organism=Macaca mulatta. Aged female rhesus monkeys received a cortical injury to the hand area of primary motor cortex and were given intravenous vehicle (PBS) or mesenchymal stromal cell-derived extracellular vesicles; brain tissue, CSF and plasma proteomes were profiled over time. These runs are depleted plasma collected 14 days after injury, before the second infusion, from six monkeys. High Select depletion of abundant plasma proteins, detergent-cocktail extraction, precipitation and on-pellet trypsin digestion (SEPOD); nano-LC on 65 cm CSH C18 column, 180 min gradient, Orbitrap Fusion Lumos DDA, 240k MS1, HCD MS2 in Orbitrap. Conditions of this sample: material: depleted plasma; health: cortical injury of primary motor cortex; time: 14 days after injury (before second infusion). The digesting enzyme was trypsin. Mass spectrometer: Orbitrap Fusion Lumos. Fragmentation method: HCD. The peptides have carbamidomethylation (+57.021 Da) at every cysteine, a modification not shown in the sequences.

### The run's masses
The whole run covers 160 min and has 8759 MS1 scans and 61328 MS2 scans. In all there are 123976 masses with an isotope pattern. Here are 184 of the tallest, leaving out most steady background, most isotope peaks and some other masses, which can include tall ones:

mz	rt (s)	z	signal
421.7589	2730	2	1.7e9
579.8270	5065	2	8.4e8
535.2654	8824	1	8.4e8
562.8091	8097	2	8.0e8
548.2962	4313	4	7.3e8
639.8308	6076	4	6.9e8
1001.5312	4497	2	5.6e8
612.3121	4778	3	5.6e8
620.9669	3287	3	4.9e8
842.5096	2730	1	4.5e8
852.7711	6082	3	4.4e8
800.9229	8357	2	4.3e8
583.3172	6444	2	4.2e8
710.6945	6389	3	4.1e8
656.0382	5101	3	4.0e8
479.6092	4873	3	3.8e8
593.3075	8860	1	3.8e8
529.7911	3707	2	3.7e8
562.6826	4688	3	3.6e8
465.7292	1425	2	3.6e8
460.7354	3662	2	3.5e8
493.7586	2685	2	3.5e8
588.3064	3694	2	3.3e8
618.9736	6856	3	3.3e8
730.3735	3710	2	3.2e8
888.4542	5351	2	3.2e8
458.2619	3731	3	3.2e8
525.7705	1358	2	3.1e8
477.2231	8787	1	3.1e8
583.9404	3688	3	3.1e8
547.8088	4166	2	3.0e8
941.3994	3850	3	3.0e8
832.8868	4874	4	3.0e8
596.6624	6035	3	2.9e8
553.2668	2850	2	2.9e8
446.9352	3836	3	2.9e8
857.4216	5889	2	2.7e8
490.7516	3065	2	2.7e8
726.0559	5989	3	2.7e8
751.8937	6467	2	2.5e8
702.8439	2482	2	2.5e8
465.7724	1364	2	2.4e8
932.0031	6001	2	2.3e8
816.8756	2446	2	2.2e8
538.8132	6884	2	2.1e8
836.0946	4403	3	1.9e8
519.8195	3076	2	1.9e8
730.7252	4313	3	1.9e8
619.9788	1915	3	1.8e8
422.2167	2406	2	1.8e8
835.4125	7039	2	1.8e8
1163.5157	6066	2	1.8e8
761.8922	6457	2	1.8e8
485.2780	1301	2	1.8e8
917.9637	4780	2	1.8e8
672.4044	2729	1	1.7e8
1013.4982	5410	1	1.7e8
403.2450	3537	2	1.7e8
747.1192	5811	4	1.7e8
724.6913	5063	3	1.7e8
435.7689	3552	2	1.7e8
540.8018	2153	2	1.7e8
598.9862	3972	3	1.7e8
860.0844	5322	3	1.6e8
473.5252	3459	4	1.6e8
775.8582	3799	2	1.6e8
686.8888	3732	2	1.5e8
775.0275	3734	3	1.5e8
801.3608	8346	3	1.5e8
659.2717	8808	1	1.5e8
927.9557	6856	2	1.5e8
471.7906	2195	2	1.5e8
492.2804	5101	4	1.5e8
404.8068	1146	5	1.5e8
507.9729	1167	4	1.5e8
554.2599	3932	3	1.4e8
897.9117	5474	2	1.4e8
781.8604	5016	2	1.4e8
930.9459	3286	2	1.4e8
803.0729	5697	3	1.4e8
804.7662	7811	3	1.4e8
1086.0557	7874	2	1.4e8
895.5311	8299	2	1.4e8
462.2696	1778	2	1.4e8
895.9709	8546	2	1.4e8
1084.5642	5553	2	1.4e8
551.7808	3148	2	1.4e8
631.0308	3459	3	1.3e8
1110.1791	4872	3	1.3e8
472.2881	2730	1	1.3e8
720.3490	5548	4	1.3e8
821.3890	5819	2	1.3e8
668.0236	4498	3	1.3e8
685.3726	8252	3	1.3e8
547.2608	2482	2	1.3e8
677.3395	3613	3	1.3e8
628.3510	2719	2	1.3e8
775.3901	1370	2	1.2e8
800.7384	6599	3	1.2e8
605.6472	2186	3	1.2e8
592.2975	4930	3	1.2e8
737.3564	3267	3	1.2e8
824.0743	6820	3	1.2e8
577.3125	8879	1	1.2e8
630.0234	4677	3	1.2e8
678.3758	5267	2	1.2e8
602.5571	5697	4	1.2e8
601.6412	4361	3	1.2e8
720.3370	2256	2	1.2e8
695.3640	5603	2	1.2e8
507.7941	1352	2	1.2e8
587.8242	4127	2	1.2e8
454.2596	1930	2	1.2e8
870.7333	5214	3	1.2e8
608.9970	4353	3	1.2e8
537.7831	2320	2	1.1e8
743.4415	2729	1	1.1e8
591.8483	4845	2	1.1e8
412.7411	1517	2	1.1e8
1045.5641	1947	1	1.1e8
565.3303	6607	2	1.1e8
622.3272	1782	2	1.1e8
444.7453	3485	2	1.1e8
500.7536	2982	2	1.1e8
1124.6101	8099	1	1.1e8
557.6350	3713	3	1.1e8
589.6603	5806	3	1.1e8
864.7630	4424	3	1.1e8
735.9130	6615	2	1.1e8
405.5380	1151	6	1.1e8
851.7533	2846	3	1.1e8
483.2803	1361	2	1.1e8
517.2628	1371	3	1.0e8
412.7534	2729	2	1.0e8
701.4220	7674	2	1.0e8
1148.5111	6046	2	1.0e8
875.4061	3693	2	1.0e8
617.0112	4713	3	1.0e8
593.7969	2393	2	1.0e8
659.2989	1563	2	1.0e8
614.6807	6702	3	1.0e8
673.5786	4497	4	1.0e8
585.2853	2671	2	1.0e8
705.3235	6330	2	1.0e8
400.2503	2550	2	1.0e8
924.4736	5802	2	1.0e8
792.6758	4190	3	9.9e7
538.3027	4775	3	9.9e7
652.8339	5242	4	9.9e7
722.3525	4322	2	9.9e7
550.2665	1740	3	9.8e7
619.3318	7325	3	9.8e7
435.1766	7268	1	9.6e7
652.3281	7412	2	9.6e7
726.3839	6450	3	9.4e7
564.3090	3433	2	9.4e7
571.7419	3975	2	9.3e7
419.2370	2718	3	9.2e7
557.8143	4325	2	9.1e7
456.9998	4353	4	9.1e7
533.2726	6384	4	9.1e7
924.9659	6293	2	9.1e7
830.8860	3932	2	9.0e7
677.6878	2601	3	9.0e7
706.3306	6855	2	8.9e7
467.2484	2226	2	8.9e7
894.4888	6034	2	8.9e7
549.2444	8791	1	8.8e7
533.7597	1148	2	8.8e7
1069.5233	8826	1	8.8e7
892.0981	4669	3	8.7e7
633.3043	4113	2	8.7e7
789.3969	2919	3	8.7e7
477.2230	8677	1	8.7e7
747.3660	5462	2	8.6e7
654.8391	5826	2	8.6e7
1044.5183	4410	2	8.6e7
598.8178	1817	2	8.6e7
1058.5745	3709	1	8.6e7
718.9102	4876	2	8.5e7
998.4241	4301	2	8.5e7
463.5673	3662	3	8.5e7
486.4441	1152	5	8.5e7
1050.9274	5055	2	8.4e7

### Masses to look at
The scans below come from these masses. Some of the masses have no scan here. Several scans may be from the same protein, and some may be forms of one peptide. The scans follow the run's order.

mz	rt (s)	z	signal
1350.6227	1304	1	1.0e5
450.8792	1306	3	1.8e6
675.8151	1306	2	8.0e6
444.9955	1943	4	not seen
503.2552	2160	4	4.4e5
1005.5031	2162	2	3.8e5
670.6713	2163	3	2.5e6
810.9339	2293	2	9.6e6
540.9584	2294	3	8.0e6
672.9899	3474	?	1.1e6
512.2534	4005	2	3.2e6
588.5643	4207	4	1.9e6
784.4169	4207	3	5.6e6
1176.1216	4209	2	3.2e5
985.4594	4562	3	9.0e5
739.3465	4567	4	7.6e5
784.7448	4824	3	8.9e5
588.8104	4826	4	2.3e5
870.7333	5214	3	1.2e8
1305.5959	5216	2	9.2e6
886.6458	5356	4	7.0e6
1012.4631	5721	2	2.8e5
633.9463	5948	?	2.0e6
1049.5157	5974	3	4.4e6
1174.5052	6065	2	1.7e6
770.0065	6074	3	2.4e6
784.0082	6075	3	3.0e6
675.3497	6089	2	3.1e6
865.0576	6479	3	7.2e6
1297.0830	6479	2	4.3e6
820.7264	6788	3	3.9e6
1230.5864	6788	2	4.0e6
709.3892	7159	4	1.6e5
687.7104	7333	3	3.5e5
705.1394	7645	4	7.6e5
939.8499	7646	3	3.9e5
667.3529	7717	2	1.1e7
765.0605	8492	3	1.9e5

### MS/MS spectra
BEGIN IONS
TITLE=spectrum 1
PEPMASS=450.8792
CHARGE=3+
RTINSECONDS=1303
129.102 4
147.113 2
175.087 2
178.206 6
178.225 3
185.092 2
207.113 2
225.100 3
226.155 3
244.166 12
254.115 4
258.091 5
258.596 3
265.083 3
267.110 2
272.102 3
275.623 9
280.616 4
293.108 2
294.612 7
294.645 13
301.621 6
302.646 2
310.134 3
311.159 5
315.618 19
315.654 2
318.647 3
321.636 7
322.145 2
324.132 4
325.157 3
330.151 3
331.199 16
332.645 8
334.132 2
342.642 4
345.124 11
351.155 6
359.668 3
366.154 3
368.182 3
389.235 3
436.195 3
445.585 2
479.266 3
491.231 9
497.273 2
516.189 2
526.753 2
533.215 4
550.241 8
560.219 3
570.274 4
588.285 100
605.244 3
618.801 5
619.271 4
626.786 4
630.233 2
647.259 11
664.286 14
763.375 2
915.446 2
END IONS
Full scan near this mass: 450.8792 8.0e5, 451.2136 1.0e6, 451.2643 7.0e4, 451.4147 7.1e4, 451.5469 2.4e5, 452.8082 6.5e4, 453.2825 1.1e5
Assignments: 147.113 is y1 +K | 244.166 is y2 +P | 331.199 is y3 +S | 491.231 is y4 +C | 588.285 is y5 +P | 294.645 is y5^2+ | 915.446 is y8 +NNV | 526.753 is y9^2+ +H | 570.274 is y10^2+ +S | 618.801 is y11^2+ +P | 436.195 is b4 | 550.241 is b5 +N | 275.623 is b5^2+ | 664.286 is b6 +N | 332.645 is b6^2+ | 129.102 is y1-H2O | 226.155 is y2-H2O | 533.215 is b5-NH3 | 267.110 is b5-NH3^2+ | 647.259 is b6-NH3 | 324.132 is b6-NH3^2+ | 185.092 is internal-PS | 225.100 is internal-SH | 258.091 is internal-PC | 345.124 is internal-PCS | 366.154 is internal-HNN
Candidates, best first:
1) NPSHNNVPCSPK (prob. 99%)
From: Complement C4-B preproprotein (C4B, H9YW54)

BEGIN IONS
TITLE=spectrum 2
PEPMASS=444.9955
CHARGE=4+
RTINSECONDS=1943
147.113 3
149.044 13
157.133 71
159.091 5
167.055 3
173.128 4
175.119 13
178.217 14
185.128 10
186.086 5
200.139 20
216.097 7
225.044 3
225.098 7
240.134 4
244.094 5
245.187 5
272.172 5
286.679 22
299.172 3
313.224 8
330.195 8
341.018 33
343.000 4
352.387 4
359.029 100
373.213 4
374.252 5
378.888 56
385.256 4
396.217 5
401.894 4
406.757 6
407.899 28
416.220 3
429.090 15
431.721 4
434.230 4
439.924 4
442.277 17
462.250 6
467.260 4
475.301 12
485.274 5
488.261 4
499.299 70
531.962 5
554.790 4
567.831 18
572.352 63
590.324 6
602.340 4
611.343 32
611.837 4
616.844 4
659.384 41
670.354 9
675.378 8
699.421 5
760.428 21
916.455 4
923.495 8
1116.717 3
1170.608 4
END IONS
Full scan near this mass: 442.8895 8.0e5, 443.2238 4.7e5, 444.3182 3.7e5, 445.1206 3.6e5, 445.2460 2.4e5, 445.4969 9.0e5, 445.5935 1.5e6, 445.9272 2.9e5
Assignments: 175.119 is y1 +R | 374.252 is y3 +AK | 475.301 is y4 +T | 572.352 is y5 +P | 286.679 is y5^2+ | 659.384 is y6 +S | 330.195 is y6^2+ | 760.428 is y7 +T | 923.495 is y8 +Y | 462.250 is y8^2+ | 554.790 is y10^2+ +GQ | 675.378 is y12^2+ +KL | 185.128 is b2 +AI | 299.172 is b3 +N | 157.133 is a2 | 186.086 is internal-GQ | 200.139 is internal-AK | 216.097 is internal-NE-CO | 244.094 is internal-NE | 485.274 is internal-INEK
Candidates, best first:
1) AINEKLGQYTSPTAKR (prob. 99%)
From: a variant or close relative of Complement C4-B preproprotein (C4B, H9YW54)

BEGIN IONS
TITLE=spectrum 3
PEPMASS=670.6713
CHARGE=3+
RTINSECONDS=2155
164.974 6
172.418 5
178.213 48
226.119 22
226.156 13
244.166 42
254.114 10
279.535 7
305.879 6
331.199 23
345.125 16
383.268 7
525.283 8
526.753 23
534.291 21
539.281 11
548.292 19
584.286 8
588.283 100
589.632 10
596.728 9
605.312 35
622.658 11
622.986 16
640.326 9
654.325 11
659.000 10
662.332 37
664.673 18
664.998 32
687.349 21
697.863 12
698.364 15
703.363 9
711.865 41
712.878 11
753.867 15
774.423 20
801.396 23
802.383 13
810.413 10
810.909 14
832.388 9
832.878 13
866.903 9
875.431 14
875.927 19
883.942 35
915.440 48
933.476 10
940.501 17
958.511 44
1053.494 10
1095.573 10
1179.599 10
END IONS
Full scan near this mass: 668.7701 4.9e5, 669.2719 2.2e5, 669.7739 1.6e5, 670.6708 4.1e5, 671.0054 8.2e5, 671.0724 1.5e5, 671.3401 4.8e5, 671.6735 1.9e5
Compared with scan 1, the neutral mass is about 659.38 Da heavier. The peaks in common include scan 1's y2, y3, y5, y8 and y9^2+. Shifted by that mass, divided by the ion's charge: that scan's b4 to 1095.573 (b10 here), b5^2+ to 605.312 (b11^2+ here), b6^2+ to 662.332 (b12^2+ here).
Assignments: 244.166 is y2 +PK | 331.199 is y3 +S | 588.283 is y5 +PC | 687.349 is y6 +V | 801.396 is y7 +N | 915.440 is y8 +N | 526.753 is y9^2+ +H | 753.867 is y13^2+ | 810.413 is y14^2+ +L | 883.942 is y15^2+ +F | 589.632 is y15^3+ | 933.476 is y16^2+ +V | 622.658 is y16^3+ | 774.423 is b7 | 958.511 is b9 +PS | 1095.573 is b10 +H | 548.292 is b10^2+ | 605.312 is b11^2+ +N | 662.332 is b12^2+ +N | 711.865 is b13^2+ +V | 226.156 is y2-H2O | 875.431 is y15-NH3^2+ | 226.119 is b3-H2O | 940.501 is b9-H2O | 539.281 is b10-H2O^2+ | 703.363 is b13-NH3^2+ | 664.673 is prec-H2O^3+ | 664.998 is prec-NH3^3+ | 345.125 is internal-PCS | 810.909 is y14^2+ isotope | 875.927 is y15-NH3^2+ isotope
Candidates, best first:
1) GSVFLRNPSHNNVPCSPK (prob. 99%)
From: Complement C4-B preproprotein (C4B, H9YW54)

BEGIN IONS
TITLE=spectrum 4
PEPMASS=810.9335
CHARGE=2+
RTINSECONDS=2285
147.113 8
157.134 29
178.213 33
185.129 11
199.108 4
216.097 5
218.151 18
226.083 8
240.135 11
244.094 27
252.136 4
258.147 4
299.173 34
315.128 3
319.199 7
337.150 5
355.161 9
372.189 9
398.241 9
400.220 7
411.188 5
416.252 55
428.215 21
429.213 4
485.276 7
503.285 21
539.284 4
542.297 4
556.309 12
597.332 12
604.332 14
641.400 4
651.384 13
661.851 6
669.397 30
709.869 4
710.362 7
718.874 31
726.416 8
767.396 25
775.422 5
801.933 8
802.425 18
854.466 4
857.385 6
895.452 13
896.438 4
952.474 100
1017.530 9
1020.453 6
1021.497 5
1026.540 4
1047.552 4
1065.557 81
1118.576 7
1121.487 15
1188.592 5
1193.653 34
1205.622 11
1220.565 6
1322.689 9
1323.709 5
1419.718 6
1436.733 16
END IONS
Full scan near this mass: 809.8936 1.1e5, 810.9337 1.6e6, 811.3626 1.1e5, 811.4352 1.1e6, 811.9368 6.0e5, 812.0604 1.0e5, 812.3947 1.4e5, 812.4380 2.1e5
Compared with scan 2, the neutral mass is about 156.10 Da lighter. The peaks in common include that scan's b2 and b3. Shifted by that mass: that scan's y3 to 218.151 (y2 here), y4 to 319.199 (y3 here), y5 to 416.252 (y4 here), y6 to 503.285 (y5 here), y7 to 604.332 (y6 here).
Assignments: 147.113 is y1 +K | 218.151 is y2 +A | 319.199 is y3 +T | 416.252 is y4 +P | 503.285 is y5 +S | 604.332 is y6 +T | 767.396 is y7 +Y | 895.452 is y8 +Q | 952.474 is y9 +G | 1065.557 is y10 +L | 1193.653 is y11 +K | 597.332 is y11^2+ | 1322.689 is y12 +E | 661.851 is y12^2+ | 1436.733 is y13 +N | 718.874 is y13^2+ | 775.422 is y14^2+ +I | 185.129 is b2 +AI | 299.173 is b3 +N | 428.215 is b4 +E | 556.309 is b5 +K | 669.397 is b6 +L | 726.416 is b7 +G | 854.466 is b8 +Q | 1017.530 is b9 +Y | 1118.576 is b10 +T | 1205.622 is b11 +S | 398.241 is y4-H2O | 485.276 is y5-H2O | 1047.552 is y10-H2O | 1419.718 is y13-NH3 | 709.869 is y13-H2O^2+ | 710.362 is y13-NH3^2+ | 411.188 is b4-NH3 | 539.284 is b5-NH3 | 651.384 is b6-H2O | 1188.592 is b11-NH3 | 157.134 is a2 | 400.220 is a4 | 641.400 is a6 | 801.933 is prec-H2O^2+ | 802.425 is prec-NH3^2+ | 199.108 is internal-PT | 216.097 is internal-NE-CO | 226.083 is internal-NE-H2O | 240.135 is internal-EK-H2O | 244.094 is internal-NE | 258.147 is internal-EK | 372.189 is internal-NEK
Candidates, best first:
1) AINEKLGQYTSPTAK (prob. 99%)
From: a variant or close relative of Complement C4-B preproprotein (C4B, H9YW54)

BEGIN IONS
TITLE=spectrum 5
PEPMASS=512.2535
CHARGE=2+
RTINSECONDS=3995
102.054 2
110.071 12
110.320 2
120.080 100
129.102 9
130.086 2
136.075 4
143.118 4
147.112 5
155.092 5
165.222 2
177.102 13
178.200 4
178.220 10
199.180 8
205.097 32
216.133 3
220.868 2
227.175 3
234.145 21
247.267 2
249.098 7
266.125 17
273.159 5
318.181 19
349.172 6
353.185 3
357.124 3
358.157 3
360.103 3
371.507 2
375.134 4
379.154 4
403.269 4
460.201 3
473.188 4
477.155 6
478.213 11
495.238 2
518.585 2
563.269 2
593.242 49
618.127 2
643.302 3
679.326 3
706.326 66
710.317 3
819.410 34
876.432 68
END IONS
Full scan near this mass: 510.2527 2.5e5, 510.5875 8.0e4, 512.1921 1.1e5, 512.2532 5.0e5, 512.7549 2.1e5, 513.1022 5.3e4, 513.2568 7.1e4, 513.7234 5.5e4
Assignments: 147.112 is y1 +K | 234.145 is y2 +S | 349.172 is y3 +D | 478.213 is y4 +E | 593.242 is y5 +D | 706.326 is y6 +L | 819.410 is y7 +L | 876.432 is y8 +G | 205.097 is b2 +FG | 318.181 is b3 +L | 129.102 is y1-H2O | 130.086 is y1-NH3 | 216.133 is y2-H2O | 460.201 is y4-H2O | 177.102 is a2 | 199.180 is internal-LL-CO | 227.175 is internal-LL | 360.103 is internal-DED | 473.188 is internal-LDED | 102.054 is immonium E | 120.080 is immonium F
Candidates, best first:
1) FGLLDEDSK (prob. 99%)
From: a variant or close relative of Complement C4-B preproprotein (C4B, H9YW54)

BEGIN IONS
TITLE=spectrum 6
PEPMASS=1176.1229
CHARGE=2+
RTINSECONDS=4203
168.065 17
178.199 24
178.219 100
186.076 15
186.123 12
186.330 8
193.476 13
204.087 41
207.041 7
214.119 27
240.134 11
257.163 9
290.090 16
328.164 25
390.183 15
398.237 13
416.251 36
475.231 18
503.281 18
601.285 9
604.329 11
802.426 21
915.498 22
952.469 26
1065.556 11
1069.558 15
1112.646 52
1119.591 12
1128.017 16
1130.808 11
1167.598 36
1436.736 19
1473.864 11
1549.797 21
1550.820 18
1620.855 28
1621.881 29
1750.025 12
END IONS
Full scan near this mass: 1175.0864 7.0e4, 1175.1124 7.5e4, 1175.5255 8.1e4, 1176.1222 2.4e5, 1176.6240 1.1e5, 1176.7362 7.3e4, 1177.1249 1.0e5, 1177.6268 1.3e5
Against scan 4, this peptide measures about 730.38 Da heavier. Recurring here: that scan's y4, y5, y6, y9, y10 and y13. Moved by the same mass: that scan's b2 to 915.498 (b8 here).
Assignments: 416.251 is y4 | 503.281 is y5 +S | 604.329 is y6 +T | 952.469 is y9 +GQY | 1065.556 is y10 +L | 1436.736 is y13 +NEK | 1549.797 is y14 +I | 1620.855 is y15 +A | 1069.558 is y19^2+ | 214.119 is b2 +NV | 328.164 is b3 +N | 475.231 is b4 +F | 802.426 is b7 +QKA | 915.498 is b8 +I | 398.237 is y4-H2O | 186.123 is a2 | 1167.598 is prec-NH3^2+ | 257.163 is internal-QK
Candidates, best first:
1) NVNFQKAINEKLGQYTSPTAK (prob. 99%)
From: a variant or close relative of Complement C4-B preproprotein (C4B, H9YW54)

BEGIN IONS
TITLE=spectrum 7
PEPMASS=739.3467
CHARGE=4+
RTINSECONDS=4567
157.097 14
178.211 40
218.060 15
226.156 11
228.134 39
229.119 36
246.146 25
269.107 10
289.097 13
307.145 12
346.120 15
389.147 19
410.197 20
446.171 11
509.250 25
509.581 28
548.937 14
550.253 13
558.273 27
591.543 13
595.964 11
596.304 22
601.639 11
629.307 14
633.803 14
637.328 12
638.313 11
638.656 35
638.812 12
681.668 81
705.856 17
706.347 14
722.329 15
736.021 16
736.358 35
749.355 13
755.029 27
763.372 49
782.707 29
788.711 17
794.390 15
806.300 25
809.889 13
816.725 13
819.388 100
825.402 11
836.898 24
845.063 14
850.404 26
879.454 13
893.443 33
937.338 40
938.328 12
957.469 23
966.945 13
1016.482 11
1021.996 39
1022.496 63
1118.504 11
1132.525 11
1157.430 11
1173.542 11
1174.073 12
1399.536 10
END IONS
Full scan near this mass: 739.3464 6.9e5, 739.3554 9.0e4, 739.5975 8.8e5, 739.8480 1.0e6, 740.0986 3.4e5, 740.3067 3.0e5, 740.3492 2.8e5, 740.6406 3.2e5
Assignments: 246.146 is y2 +QV | 637.328 is b11^2+ | 705.856 is b12^2+ +H | 763.372 is b13^2+ +D | 509.250 is b13^3+ | 836.898 is b14^2+ +F | 558.273 is b14^3+ | 893.443 is b15^2+ +L | 595.964 is b15^3+ | 957.469 is b16^2+ +Q | 638.656 is b16^3+ | 1021.996 is b17^2+ +E | 681.668 is b17^3+ | 736.021 is b18^3+ +Y | 755.029 is b19^3+ +G | 788.711 is b20^3+ +T | 850.404 is b22^3+ +QG | 228.134 is y2-H2O | 229.119 is y2-NH3 | 389.147 is y3-NH3 | 446.171 is y4-NH3 | 218.060 is internal-GC | 289.097 is internal-CQ | 346.120 is internal-QGC | 509.581 is b13^3+ isotope | 596.304 is b15^3+ isotope | 736.358 is b18^3+ isotope | 1022.496 is b17^2+ isotope
Candidates, best first:
1) STRQRAACTQLHDFLQEYGTQGCQV (prob. 99%)
From: a variant or close relative of Complement C4-B preproprotein (C4B, H9YW54)

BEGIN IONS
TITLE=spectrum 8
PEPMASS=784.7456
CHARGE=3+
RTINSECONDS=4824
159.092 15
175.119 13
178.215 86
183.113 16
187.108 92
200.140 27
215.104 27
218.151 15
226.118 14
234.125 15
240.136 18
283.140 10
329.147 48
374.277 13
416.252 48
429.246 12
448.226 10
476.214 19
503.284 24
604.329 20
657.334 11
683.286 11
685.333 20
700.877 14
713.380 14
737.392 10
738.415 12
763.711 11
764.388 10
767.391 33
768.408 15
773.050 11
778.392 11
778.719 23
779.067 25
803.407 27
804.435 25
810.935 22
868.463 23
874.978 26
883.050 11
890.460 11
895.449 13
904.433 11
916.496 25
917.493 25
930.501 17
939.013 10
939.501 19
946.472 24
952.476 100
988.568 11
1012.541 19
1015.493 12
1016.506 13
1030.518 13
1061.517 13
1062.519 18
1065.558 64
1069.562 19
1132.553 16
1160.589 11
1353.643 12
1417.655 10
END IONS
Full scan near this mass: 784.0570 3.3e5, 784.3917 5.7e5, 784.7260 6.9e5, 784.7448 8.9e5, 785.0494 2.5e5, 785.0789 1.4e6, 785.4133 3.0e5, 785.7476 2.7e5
Relative to scan 6, this peptide measures about 0.98 Da heavier. The peaks in common include scan 6's y4, y5, y6, y9, y10 and y19^2+. Shifted by that mass: scan 6's b2 to 215.104, b3 to 329.147, b4 to 476.214, b7 to 803.407, b8 to 916.496.
Assignments: 218.151 is y2 +AK | 416.252 is y4 +PT | 503.284 is y5 +S | 604.329 is y6 +T | 767.391 is y7 +Y | 895.449 is y8 +Q | 448.226 is y8^2+ | 952.476 is y9 +G | 1065.558 is y10 +L | 810.935 is y15^2+ | 874.978 is y16^2+ +K | 939.013 is y17^2+ +Q | 1012.541 is y18^2+ +F | 1069.562 is y19^2+ +N | 713.380 is y19^3+ | 215.104 is b2 +N[Deamidated]V | 329.147 is b3 +N | 476.214 is b4 +F | 803.407 is b7 +QKA | 916.496 is b8 +I | 1030.518 is b9 +N | 700.877 is b12^2+ +EKL | 200.140 is y2-H2O | 930.501 is y17-NH3^2+ | 187.108 is a2 | 779.067 is prec-NH3^3+ | 917.493 is b8 isotope
Candidates, best first:
1) N[Deamidated]VNFQKAINEKLGQYTSPTAK (prob. 98%)
From: a variant or close relative of Complement C4-B preproprotein (C4B, H9YW54)

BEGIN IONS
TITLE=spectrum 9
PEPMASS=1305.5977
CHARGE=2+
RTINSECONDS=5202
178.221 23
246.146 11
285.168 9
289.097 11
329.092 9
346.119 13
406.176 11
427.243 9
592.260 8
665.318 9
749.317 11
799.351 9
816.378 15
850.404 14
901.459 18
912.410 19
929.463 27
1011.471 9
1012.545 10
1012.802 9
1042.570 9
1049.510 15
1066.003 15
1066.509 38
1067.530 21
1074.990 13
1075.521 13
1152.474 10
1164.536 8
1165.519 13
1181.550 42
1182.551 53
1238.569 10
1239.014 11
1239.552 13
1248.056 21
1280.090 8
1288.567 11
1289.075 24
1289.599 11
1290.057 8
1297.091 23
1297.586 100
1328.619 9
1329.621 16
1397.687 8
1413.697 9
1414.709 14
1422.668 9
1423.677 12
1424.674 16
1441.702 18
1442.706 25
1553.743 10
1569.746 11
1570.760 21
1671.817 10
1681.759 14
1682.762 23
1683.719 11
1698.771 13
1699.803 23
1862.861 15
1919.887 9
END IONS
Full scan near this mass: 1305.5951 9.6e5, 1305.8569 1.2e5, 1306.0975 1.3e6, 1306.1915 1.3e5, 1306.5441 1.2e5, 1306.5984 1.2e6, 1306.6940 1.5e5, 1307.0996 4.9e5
Assignments: 246.146 is y2 +QV | 406.176 is y3 +C | 749.317 is y7 | 1681.759 is y14 | 285.168 is b2 +QR | 427.243 is b4 +AA | 816.378 is b7 +CTQ | 929.463 is b8 +L | 1066.509 is b9 +H | 1181.550 is b10 +D | 1328.619 is b11 +F | 1441.702 is b12 +L | 1569.746 is b13 +Q | 1152.474 is y10-NH3 | 799.351 is b7-NH3 | 1049.510 is b9-NH3 | 1164.536 is b10-NH3 | 1423.677 is b12-H2O | 1424.674 is b12-NH3 | 1066.003 is b18-NH3^2+ | 1297.091 is prec-NH3^2+ | 346.119 is internal-QGC | 1182.551 is b10 isotope | 1442.706 is b12 isotope | 1682.762 is y14 isotope
Candidates, best first:
1) QRAACTQLHDFLQEYGTQGCQV (prob. 99%)
From: a variant or close relative of Complement C4-B preproprotein (C4B, H9YW54)

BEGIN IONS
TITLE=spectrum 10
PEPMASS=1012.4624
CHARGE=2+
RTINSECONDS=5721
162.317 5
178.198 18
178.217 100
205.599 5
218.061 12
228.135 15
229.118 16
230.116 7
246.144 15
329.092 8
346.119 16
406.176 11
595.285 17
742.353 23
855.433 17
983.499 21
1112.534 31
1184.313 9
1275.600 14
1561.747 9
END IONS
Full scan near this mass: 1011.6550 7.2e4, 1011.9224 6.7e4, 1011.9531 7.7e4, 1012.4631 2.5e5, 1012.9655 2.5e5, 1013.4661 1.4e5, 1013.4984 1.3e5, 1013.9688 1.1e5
Against scan 9, the neutral mass is about 586.27 Da lighter. Recurring here: scan 9's y2 and y3. Moved by the same mass: scan 9's b10 to 595.285 (b5 here), b11 to 742.353 (b6 here), b12 to 855.433 (b7 here).
Assignments: 246.144 is y2 +QV | 406.176 is y3 +C | 230.116 is b2 +TQ | 595.285 is b5 +LHD | 742.353 is b6 +F | 855.433 is b7 +L | 983.499 is b8 +Q | 1112.534 is b9 +E | 1275.600 is b10 +Y | 1561.747 is b13 +GTQ | 228.135 is y2-H2O | 229.118 is y2-NH3 | 218.061 is internal-GC | 346.119 is internal-QGC
Candidates, best first:
1) TQLHDFLQEYGTQGCQV (prob. 99%)
From: a variant or close relative of Complement C4-B preproprotein (C4B, H9YW54)

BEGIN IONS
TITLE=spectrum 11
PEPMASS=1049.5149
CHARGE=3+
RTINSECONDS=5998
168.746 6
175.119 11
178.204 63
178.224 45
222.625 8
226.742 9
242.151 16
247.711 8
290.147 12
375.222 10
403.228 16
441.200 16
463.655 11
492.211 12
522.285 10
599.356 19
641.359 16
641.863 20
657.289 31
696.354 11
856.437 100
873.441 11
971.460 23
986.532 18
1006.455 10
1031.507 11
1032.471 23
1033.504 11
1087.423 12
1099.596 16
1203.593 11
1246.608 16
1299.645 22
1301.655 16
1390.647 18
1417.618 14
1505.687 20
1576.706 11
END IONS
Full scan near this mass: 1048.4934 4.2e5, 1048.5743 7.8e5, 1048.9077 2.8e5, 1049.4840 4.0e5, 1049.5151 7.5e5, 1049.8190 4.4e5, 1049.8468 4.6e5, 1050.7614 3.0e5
Assignments: 175.119 is y1 +R | 290.147 is y2 +D | 403.228 is y3 +L | 599.356 is y5 +PV | 856.437 is y7 +PC | 971.460 is y8 +D | 1246.608 is y10 +FQ | 1390.647 is y12 +GS | 1505.687 is y13 +D | 1576.706 is y14 +A | 242.151 is b2 +LQ | 873.441 is b7 | 986.532 is b8 +L | 1099.596 is b9 +L
Candidates, best first:
1) LQETSKWLLSQQQADGSFQDPCPVLDR (prob. 99%)
From: a variant or close relative of Complement C4-B preproprotein (C4B, H9YW54)

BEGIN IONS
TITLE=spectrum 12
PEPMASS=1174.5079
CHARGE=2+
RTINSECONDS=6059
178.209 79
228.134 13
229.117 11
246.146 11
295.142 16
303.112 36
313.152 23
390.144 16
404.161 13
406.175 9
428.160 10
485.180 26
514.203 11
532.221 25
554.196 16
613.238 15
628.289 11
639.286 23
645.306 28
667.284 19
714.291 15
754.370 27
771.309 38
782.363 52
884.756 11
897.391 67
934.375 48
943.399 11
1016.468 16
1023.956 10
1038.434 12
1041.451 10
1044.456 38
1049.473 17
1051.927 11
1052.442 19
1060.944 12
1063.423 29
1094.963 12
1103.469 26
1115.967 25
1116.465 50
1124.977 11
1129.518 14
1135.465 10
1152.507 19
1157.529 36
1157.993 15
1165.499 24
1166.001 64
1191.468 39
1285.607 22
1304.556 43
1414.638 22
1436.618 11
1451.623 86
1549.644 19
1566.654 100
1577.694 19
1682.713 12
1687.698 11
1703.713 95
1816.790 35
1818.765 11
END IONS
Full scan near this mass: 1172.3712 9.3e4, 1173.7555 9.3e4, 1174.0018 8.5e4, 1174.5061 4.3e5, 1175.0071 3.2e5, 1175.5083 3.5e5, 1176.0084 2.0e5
Assignments: none
Candidates, best first: no reliable match

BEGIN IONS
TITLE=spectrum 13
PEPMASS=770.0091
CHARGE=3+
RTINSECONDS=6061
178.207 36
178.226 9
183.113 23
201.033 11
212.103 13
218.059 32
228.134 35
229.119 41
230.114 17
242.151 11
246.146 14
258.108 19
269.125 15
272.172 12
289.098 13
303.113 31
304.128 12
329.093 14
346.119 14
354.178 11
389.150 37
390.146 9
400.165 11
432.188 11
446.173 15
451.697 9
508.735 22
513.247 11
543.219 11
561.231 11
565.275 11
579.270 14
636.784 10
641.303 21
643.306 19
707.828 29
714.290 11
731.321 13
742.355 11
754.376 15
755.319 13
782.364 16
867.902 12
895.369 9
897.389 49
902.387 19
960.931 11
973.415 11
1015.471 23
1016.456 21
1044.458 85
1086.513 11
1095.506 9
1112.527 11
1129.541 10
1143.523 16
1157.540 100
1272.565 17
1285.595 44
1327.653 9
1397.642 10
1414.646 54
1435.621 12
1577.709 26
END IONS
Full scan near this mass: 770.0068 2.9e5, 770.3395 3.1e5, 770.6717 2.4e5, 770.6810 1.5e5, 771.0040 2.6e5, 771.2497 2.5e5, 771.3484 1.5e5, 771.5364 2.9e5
Assignments: 246.146 is y2 +QV | 731.321 is y7 | 303.113 is b3 +AAC | 782.364 is b7 | 897.389 is b8 +D | 1044.458 is b9 +F | 1157.540 is b10 +L | 579.270 is b10^2+ | 1285.595 is b11 +Q | 643.306 is b11^2+ | 1414.646 is b12 +E | 707.828 is b12^2+ | 1577.709 is b13 +Y | 228.134 is y2-H2O | 229.119 is y2-NH3 | 389.150 is y3-NH3 | 446.173 is y4-NH3 | 714.290 is y7-NH3 | 1129.541 is a10 | 212.103 is internal-T[Dehydrated]Q | 218.059 is internal-GC | 230.114 is internal-TQ | 242.151 is internal-QL | 258.108 is internal-QE | 269.125 is internal-GT[Dehydrated]Q | 289.098 is internal-CQ | 304.128 is internal-YGT[Dehydrated] | 346.119 is internal-QGC | 390.146 is internal-CTQ | 400.165 is internal-HDF | 432.188 is internal-YGT[Dehydrated]Q | 513.247 is internal-LHDF
Candidates, best first:
1) AACTQLHDFLQEYGT[Dehydrated]QGCQV (prob. 40%)
From: a variant or close relative of Complement C4-B preproprotein (C4B, H9YW54), if the peptide is right

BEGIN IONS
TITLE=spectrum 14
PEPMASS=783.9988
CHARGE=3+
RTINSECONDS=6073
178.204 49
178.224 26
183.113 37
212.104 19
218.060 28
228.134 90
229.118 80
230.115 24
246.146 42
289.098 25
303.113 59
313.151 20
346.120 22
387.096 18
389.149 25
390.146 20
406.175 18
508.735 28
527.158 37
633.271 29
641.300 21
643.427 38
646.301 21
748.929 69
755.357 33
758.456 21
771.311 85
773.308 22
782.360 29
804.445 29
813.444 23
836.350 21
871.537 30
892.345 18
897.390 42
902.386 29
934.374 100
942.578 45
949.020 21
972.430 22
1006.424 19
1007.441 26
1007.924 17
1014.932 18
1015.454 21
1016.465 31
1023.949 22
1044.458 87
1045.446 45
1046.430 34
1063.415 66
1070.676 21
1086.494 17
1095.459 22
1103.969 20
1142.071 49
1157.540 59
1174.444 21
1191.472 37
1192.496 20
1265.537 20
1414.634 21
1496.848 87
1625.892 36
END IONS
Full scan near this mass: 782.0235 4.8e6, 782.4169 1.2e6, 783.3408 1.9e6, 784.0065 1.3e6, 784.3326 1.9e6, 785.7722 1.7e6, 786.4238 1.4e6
Assignments: 246.146 is y2 +QV | 406.175 is y3 +C | 303.113 is b3 +AAC | 782.360 is b7 | 897.390 is b8 +D | 1044.458 is b9 +F | 1157.540 is b10 +L | 228.134 is y2-H2O | 229.118 is y2-NH3 | 389.149 is y3-NH3 | 1095.459 is y18-H2O^2+ | 1016.465 is a9 | 346.120 is internal-QGC | 390.146 is internal-CTQ
Candidates, best first:
1) AACTQLHDFLQEYGTQGCQV and an aluminium ion in place of three protons (+23.958 Da), position not fixed by the fragments (prob. 40%)
From: a variant or close relative of Complement C4-B preproprotein (C4B, H9YW54), if the peptide is right

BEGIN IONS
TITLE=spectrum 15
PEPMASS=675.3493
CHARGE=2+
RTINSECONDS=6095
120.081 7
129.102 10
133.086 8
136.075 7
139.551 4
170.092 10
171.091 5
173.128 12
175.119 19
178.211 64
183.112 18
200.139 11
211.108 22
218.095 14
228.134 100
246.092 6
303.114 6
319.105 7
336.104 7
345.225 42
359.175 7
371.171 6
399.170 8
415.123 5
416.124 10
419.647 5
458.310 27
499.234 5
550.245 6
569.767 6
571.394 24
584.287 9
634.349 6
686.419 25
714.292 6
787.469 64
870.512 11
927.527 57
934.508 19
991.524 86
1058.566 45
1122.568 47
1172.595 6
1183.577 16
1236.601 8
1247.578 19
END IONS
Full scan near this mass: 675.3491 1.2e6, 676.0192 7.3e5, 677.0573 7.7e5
Assignments: 175.119 is y1 +R | 345.225 is y3 +GL | 458.310 is y4 +L | 571.394 is y5 +L | 686.419 is y6 +D | 787.469 is y7 +T | 934.508 is y8 +M[Oxidation] | 991.524 is y9 +G | 1122.568 is y10 +M | 1236.601 is y11 +N | 228.134 is b2 +LN | 359.175 is b3 +M | 927.527 is y9-CH4SO | 1058.566 is y10-CH4SO | 211.108 is b2-NH3 | 399.170 is b4-NH3 | 499.234 is b5-CH4SO | 200.139 is a2 | 218.095 is internal-NM-CO | 246.092 is internal-NM | 303.114 is internal-NMG | 336.104 is internal-MGM[Oxidation]
Candidates, best first:
1) LNMGM[Oxidation]TDLLGLR (prob. 99%)
From: a variant or close relative of Complement C4-B preproprotein (C4B, H9YW54)

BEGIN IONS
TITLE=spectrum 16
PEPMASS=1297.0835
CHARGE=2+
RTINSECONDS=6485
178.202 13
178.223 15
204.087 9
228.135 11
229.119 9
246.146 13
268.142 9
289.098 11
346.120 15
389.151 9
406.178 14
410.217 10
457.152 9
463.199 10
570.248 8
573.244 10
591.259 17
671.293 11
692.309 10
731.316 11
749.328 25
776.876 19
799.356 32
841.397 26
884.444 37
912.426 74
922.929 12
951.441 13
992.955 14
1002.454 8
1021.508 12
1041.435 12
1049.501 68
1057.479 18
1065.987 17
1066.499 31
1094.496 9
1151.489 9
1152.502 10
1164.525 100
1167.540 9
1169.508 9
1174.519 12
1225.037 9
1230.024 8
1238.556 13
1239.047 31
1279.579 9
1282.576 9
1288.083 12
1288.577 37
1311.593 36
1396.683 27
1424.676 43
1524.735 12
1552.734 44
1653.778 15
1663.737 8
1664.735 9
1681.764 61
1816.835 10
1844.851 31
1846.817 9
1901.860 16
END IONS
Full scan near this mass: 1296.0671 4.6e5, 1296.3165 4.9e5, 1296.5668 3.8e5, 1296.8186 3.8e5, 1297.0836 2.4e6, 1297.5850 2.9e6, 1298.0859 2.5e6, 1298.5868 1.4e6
Relative to scan 9, the neutral mass is about 17.03 Da lighter. Recurring here: scan 9's y2, y3 and y7. Moved by the same mass: scan 9's b2 to 268.142, b4 to 410.217, b7 to 799.356, b8 to 912.426, b9 to 1049.501.
Assignments: 246.146 is y2 +QV | 406.178 is y3 +C | 463.199 is y4 +G | 591.259 is y5 +Q | 692.309 is y6 +T | 749.328 is y7 +G | 1041.435 is y9 +EY | 1169.508 is y10 +Q | 1282.576 is y11 +L | 268.142 is b2 +[Gln->pyro-Glu]-QR | 410.217 is b4 +AA | 570.248 is b5 +C | 671.293 is b6 +T | 799.356 is b7 +Q | 912.426 is b8 +L | 1049.501 is b9 +H | 1164.525 is b10 +D | 1311.593 is b11 +F | 1424.676 is b12 +L | 1552.734 is b13 +Q | 776.876 is b13^2+ | 1681.764 is b14 +E | 841.397 is b14^2+ | 1844.851 is b15 +Y | 922.929 is b15^2+ | 1901.860 is b16 +G | 951.441 is b16^2+ | 1065.987 is b18^2+ +TQ | 1094.496 is b19^2+ +G | 1174.519 is b20^2+ +C | 1238.556 is b21^2+ +Q | 228.135 is y2-H2O | 229.119 is y2-NH3 | 389.151 is y3-NH3 | 731.316 is y7-H2O | 1151.489 is y10-H2O | 1664.735 is b14-NH3 | 992.955 is b17-H2O^2+ | 1057.479 is b18-NH3^2+ | 1230.024 is b21-NH3^2+ | 884.444 is a8 | 1021.508 is a9 | 1396.683 is a12 | 1524.735 is a13 | 1653.778 is a14 | 1288.083 is prec-H2O^2+ | 1288.577 is prec-NH3^2+ | 289.098 is internal-CQ | 346.120 is internal-QGC | 1152.502 is y10-H2O isotope | 1239.047 is b21^2+ isotope
Candidates, best first:
1) [Gln->pyro-Glu]-QRAACTQLHDFLQEYGTQGCQV (prob. 99%)
From: a variant or close relative of Complement C4-B preproprotein (C4B, H9YW54)

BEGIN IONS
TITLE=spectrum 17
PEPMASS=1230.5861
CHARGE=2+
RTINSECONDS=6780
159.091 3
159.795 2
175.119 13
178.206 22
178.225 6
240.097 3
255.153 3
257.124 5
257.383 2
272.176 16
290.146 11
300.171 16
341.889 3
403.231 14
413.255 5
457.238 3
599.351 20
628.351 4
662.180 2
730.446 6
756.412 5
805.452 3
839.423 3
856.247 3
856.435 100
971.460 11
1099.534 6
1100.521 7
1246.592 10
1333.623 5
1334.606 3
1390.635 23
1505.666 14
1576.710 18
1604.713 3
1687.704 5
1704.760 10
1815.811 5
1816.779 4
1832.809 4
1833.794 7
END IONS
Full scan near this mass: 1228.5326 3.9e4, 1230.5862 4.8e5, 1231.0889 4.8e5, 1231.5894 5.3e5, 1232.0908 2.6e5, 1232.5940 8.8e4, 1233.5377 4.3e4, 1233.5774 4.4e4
Against scan 11, the neutral mass is about 686.37 Da lighter. Shared peaks include that scan's y3, y5, y7, y8, y10, y12, y13 and y14. Shifted by that mass: that scan's b8 to 300.171 (b2 here).
Assignments: 175.119 is y1 +R | 290.146 is y2 +D | 403.231 is y3 +L | 599.351 is y5 +PV | 856.435 is y7 +PC | 971.460 is y8 +D | 1099.534 is y9 +Q | 1246.592 is y10 +F | 1333.623 is y11 +S | 1390.635 is y12 +G | 1505.666 is y13 +D | 1576.710 is y14 +A | 1704.760 is y15 +Q | 1832.809 is y16 +Q | 300.171 is b2 +WL | 413.255 is b3 +L | 628.351 is b5 +SQ | 756.412 is b6 +Q | 1604.713 is b14 | 1815.811 is y16-NH3 | 272.176 is a2 | 257.124 is internal-QQ | 457.238 is internal-LSQQ | 159.091 is immonium W
Candidates, best first:
1) WLLSQQQADGSFQDPCPVLDR (prob. 99%)
From: a variant or close relative of Complement C4-B preproprotein (C4B, H9YW54)

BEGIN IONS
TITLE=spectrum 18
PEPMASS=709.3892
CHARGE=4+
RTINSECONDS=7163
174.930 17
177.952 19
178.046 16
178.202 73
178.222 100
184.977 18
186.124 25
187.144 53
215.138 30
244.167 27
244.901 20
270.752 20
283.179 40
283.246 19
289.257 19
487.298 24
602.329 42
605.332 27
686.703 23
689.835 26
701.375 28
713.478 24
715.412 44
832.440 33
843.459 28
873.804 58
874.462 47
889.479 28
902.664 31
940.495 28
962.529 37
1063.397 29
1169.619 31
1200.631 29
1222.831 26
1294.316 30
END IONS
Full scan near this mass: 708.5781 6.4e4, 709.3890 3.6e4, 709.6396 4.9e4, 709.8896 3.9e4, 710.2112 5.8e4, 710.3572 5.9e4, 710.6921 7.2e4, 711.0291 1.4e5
Assignments: 487.298 is y4 | 602.329 is y5 +D | 715.412 is y6 +L | 843.459 is y7 +Q | 1200.631 is y10 +DEI | 873.804 is y23^3+ | 215.138 is b2 +IT | 187.144 is a2 | 283.179 is internal-PGK
Candidates, best first:
1) ITPGKPYILM[Oxidation]VPGHLDEIQLDIQAR picked at isotope +1 (prob. 30%)
2) ITPGKPYILMVP[Oxidation]GHLDEIQLDIQAR picked at isotope +1 (prob. 25%)
3) ITP[Oxidation]GKPYILMVPGHLDEIQLDIQAR picked at isotope +1 (prob. 25%)
From: a variant or close relative of Complement C4-B preproprotein (C4B, H9YW54)

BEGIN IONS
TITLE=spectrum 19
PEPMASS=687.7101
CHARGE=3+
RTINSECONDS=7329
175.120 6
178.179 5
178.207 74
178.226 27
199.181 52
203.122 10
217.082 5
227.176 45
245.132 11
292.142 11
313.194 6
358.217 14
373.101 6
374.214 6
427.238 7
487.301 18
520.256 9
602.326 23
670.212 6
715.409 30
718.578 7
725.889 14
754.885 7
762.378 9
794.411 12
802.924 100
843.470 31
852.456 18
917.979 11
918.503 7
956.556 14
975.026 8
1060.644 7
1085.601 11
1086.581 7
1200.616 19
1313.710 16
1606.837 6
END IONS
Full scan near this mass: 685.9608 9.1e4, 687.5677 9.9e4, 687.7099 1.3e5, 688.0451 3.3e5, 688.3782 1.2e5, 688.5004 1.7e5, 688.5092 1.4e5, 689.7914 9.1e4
Assignments: 175.120 is y1 +R | 374.214 is y3 +QA | 487.301 is y4 +I | 602.326 is y5 +D | 715.409 is y6 +L | 843.470 is y7 +Q | 956.556 is y8 +I | 1085.601 is y9 +E | 1200.616 is y10 +D | 1313.710 is y11 +L | 725.889 is y12^2+ +H | 802.924 is y14^2+ +PG | 852.456 is y15^2+ +V | 917.979 is y16^2+ +M | 227.176 is b2 +IL | 358.217 is b3 +M | 794.411 is y14-NH3^2+ | 199.181 is a2 | 245.132 is internal-LM | 292.142 is internal-PGH | 520.256 is internal-PGHLD
Candidates, best first:
1) ILMVPGHLDEIQLDIQAR (prob. 99%)
From: a variant or close relative of Complement C4-B preproprotein (C4B, H9YW54)

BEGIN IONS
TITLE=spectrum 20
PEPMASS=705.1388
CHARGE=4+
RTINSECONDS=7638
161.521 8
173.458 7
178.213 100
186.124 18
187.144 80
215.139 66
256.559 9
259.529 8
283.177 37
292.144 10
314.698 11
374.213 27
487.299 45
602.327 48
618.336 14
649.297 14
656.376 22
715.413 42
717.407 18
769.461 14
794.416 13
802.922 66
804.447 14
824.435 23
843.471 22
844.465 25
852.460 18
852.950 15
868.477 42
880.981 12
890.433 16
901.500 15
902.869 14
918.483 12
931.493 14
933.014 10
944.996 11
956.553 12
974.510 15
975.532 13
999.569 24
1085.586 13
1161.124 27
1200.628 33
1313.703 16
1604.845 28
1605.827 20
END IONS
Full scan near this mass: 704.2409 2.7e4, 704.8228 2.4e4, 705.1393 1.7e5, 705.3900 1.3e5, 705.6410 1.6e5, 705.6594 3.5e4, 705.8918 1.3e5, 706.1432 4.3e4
Compared with scan 19, the neutral mass is about 756.42 Da heavier. Shared peaks include that scan's y6, y7, y8, y9, y10, y11, y14^2+ and y15^2+.
Assignments: 374.213 is y3 +QAR | 487.299 is y4 +I | 602.327 is y5 +D | 715.413 is y6 +L | 843.471 is y7 +Q | 956.553 is y8 +I | 1085.586 is y9 +E | 1200.628 is y10 +D | 1313.703 is y11 +L | 1604.845 is y14 +PGH | 802.922 is y14^2+ | 852.460 is y15^2+ +V | 974.510 is y17^2+ +LM | 1161.124 is y20^2+ +PYI | 868.477 is y23^3+ +PGK | 215.139 is b2 +IT | 931.493 is b17^2+ | 794.416 is y14-NH3^2+ | 187.144 is a2 | 186.124 is internal-GK | 283.177 is internal-PGK | 618.336 is internal-PYILM | 649.297 is internal-PGHLDE | 656.376 is internal-PGKPYI
Candidates, best first:
1) ITPGKPYILMVPGHLDEIQLDIQAR (prob. 99%)
From: a variant or close relative of Complement C4-B preproprotein (C4B, H9YW54)

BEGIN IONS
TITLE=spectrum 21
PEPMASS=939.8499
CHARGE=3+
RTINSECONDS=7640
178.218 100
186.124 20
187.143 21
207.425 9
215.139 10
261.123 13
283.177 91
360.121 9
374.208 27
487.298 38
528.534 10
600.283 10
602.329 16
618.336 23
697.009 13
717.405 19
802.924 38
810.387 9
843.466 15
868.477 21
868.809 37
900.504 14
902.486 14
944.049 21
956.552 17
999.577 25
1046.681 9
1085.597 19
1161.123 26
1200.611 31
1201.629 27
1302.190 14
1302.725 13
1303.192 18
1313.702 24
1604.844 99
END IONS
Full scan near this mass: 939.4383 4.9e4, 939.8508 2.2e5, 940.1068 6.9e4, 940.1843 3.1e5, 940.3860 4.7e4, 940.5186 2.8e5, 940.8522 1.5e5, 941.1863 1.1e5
The same neutral mass as scan 20, in a different charge state and at about the same time. Recurring here: that scan's y8, y9, y10, y11, y14, y14^2+, y20^2+ and y23^3+.
Assignments: 374.208 is y3 +QAR | 487.298 is y4 +I | 602.329 is y5 +D | 843.466 is y7 +QL | 956.552 is y8 +I | 1085.597 is y9 +E | 1200.611 is y10 +D | 1313.702 is y11 +L | 1604.844 is y14 +PGH | 802.924 is y14^2+ | 1161.123 is y20^2+ | 1302.190 is y23^2+ +PGK | 868.477 is y23^3+ | 215.139 is b2 +IT | 187.143 is a2 | 186.124 is internal-GK | 261.123 is internal-PY | 283.177 is internal-PGK | 717.405 is internal-PYILMV | 868.809 is y23^3+ isotope
Candidates, best first:
1) ITPGKPYILMVPGHLDEIQLDIQAR (prob. 90%)
From: a variant or close relative of Complement C4-B preproprotein (C4B, H9YW54)

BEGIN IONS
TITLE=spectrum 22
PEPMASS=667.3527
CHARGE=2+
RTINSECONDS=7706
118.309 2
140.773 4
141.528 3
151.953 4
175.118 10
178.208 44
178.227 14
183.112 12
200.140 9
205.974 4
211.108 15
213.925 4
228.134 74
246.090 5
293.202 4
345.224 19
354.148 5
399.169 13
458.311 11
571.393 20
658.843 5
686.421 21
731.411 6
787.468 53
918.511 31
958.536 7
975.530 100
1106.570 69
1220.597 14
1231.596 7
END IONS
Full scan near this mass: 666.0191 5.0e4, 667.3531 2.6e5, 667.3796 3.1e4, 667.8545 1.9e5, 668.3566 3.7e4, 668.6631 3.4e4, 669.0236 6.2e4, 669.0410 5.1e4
Relative to scan 15, the neutral mass is about 15.99 Da lighter. Shared peaks include that scan's b2, y1, y3, y4, y5, y6 and y7. Moved by the same mass: that scan's y8 to 918.511, y9 to 975.530, y10 to 1106.570.
Assignments: 175.118 is y1 +R | 345.224 is y3 +GL | 458.311 is y4 +L | 571.393 is y5 +L | 686.421 is y6 +D | 787.468 is y7 +T | 918.511 is y8 +M | 975.530 is y9 +G | 1106.570 is y10 +M | 228.134 is b2 +LN | 211.108 is b2-NH3 | 399.169 is b4-NH3 | 200.140 is a2 | 658.843 is prec-NH3^2+ | 246.090 is internal-NM
Candidates, best first:
1) LNMGMTDLLGLR (prob. 99%)
From: a variant or close relative of Complement C4-B preproprotein (C4B, H9YW54)

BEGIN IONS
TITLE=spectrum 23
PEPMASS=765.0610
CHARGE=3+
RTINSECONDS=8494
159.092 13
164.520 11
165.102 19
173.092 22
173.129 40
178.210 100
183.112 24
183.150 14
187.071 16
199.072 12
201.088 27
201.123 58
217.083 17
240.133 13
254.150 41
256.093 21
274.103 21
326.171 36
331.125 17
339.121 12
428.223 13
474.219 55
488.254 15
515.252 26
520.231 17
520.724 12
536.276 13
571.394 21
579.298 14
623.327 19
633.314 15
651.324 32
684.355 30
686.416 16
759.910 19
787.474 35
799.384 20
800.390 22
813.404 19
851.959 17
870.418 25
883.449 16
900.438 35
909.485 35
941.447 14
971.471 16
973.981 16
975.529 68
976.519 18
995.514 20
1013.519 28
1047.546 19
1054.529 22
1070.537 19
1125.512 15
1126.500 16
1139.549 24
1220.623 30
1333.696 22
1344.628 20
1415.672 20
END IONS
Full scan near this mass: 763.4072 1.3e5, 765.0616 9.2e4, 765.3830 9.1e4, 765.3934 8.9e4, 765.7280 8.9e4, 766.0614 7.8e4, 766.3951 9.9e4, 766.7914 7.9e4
Against scan 22, the neutral mass is about 959.47 Da heavier. Shared peaks include that scan's y5, y6, y7 and y9.
Assignments: 571.394 is y5 | 686.416 is y6 +D | 787.474 is y7 +T | 975.529 is y9 +GM | 1220.623 is y11 +NM | 1333.696 is y12 +L | 759.910 is y14^2+ +GK | 851.959 is y16^2+ +AL | 909.485 is y17^2+ +D | 201.088 is b2 +AE | 651.324 is b12-NH3^2+ | 173.092 is a2
Candidates, best first:
1) AEFQDALGKLNMGMTDLLGLR (prob. 99%)
From: a variant or close relative of Complement C4-B preproprotein (C4B, H9YW54)

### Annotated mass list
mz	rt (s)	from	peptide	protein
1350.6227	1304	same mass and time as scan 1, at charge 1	NPSHNNVPCSPK	C4B
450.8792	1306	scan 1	NPSHNNVPCSPK	C4B
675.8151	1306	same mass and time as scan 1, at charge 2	NPSHNNVPCSPK	C4B
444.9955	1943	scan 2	AINEKLGQYTSPTAKR	a variant or close relative of C4B
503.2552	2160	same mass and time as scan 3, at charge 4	GSVFLRNPSHNNVPCSPK	C4B
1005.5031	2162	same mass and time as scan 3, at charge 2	GSVFLRNPSHNNVPCSPK	C4B
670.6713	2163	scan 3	GSVFLRNPSHNNVPCSPK	C4B
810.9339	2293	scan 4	AINEKLGQYTSPTAK	a variant or close relative of C4B
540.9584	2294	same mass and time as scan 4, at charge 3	AINEKLGQYTSPTAK	a variant or close relative of C4B
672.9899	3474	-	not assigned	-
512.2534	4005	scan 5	FGLLDEDSK	a variant or close relative of C4B
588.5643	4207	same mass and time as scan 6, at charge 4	NVNFQKAINEKLGQYTSPTAK	a variant or close relative of C4B
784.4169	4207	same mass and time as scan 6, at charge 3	NVNFQKAINEKLGQYTSPTAK	a variant or close relative of C4B
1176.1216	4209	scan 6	NVNFQKAINEKLGQYTSPTAK	a variant or close relative of C4B
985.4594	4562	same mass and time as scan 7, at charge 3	STRQRAACTQLHDFLQEYGTQGCQV	a variant or close relative of C4B
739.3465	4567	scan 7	STRQRAACTQLHDFLQEYGTQGCQV	a variant or close relative of C4B
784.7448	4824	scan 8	N[Deamidated]VNFQKAINEKLGQYTSPTAK	a variant or close relative of C4B
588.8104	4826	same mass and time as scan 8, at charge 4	N[Deamidated]VNFQKAINEKLGQYTSPTAK	a variant or close relative of C4B
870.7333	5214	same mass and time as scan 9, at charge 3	QRAACTQLHDFLQEYGTQGCQV	a variant or close relative of C4B
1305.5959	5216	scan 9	QRAACTQLHDFLQEYGTQGCQV	a variant or close relative of C4B
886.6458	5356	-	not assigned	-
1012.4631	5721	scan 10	TQLHDFLQEYGTQGCQV	a variant or close relative of C4B
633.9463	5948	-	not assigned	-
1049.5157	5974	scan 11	LQETSKWLLSQQQADGSFQDPCPVLDR	a variant or close relative of C4B
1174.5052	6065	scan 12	not assigned	-
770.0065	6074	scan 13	AACTQLHDFLQEYGT[Dehydrated]QGCQV (only a guess)	a variant or close relative of C4B, if the peptide is right
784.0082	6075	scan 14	AACTQLHDFLQEYGTQGCQV with an aluminium ion in place of three protons (+23.958 Da) (unlocalised) (only a guess)	a variant or close relative of C4B, if the peptide is right
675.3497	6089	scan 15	LNMGM[Oxidation]TDLLGLR	a variant or close relative of C4B
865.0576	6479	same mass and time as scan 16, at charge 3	[Gln->pyro-Glu]-QRAACTQLHDFLQEYGTQGCQV	a variant or close relative of C4B
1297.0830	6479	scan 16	[Gln->pyro-Glu]-QRAACTQLHDFLQEYGTQGCQV	a variant or close relative of C4B
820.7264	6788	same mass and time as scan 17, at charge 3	WLLSQQQADGSFQDPCPVLDR	a variant or close relative of C4B
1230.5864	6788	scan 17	WLLSQQQADGSFQDPCPVLDR	a variant or close relative of C4B
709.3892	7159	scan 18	ITPGKPYILM[Oxidation]VPGHLDEIQLDIQAR picked at isotope +1 (site uncertain)	a variant or close relative of C4B
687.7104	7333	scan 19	ILMVPGHLDEIQLDIQAR	a variant or close relative of C4B
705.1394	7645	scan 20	ITPGKPYILMVPGHLDEIQLDIQAR	a variant or close relative of C4B
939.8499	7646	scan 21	ITPGKPYILMVPGHLDEIQLDIQAR	a variant or close relative of C4B
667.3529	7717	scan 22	LNMGMTDLLGLR	a variant or close relative of C4B
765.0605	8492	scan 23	AEFQDALGKLNMGMTDLLGLR	a variant or close relative of C4B

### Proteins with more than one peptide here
- Scans 1, 2, 3, 4, 5, 6, 7, 8, 9, 10, 11, 15, 16, 17, 18, 19, 20, 21, 22 and 23: 15 peptides of Complement C4-B preproprotein (C4B, H9YW54) or of its close relatives. Scans 13 and 14 may belong here too.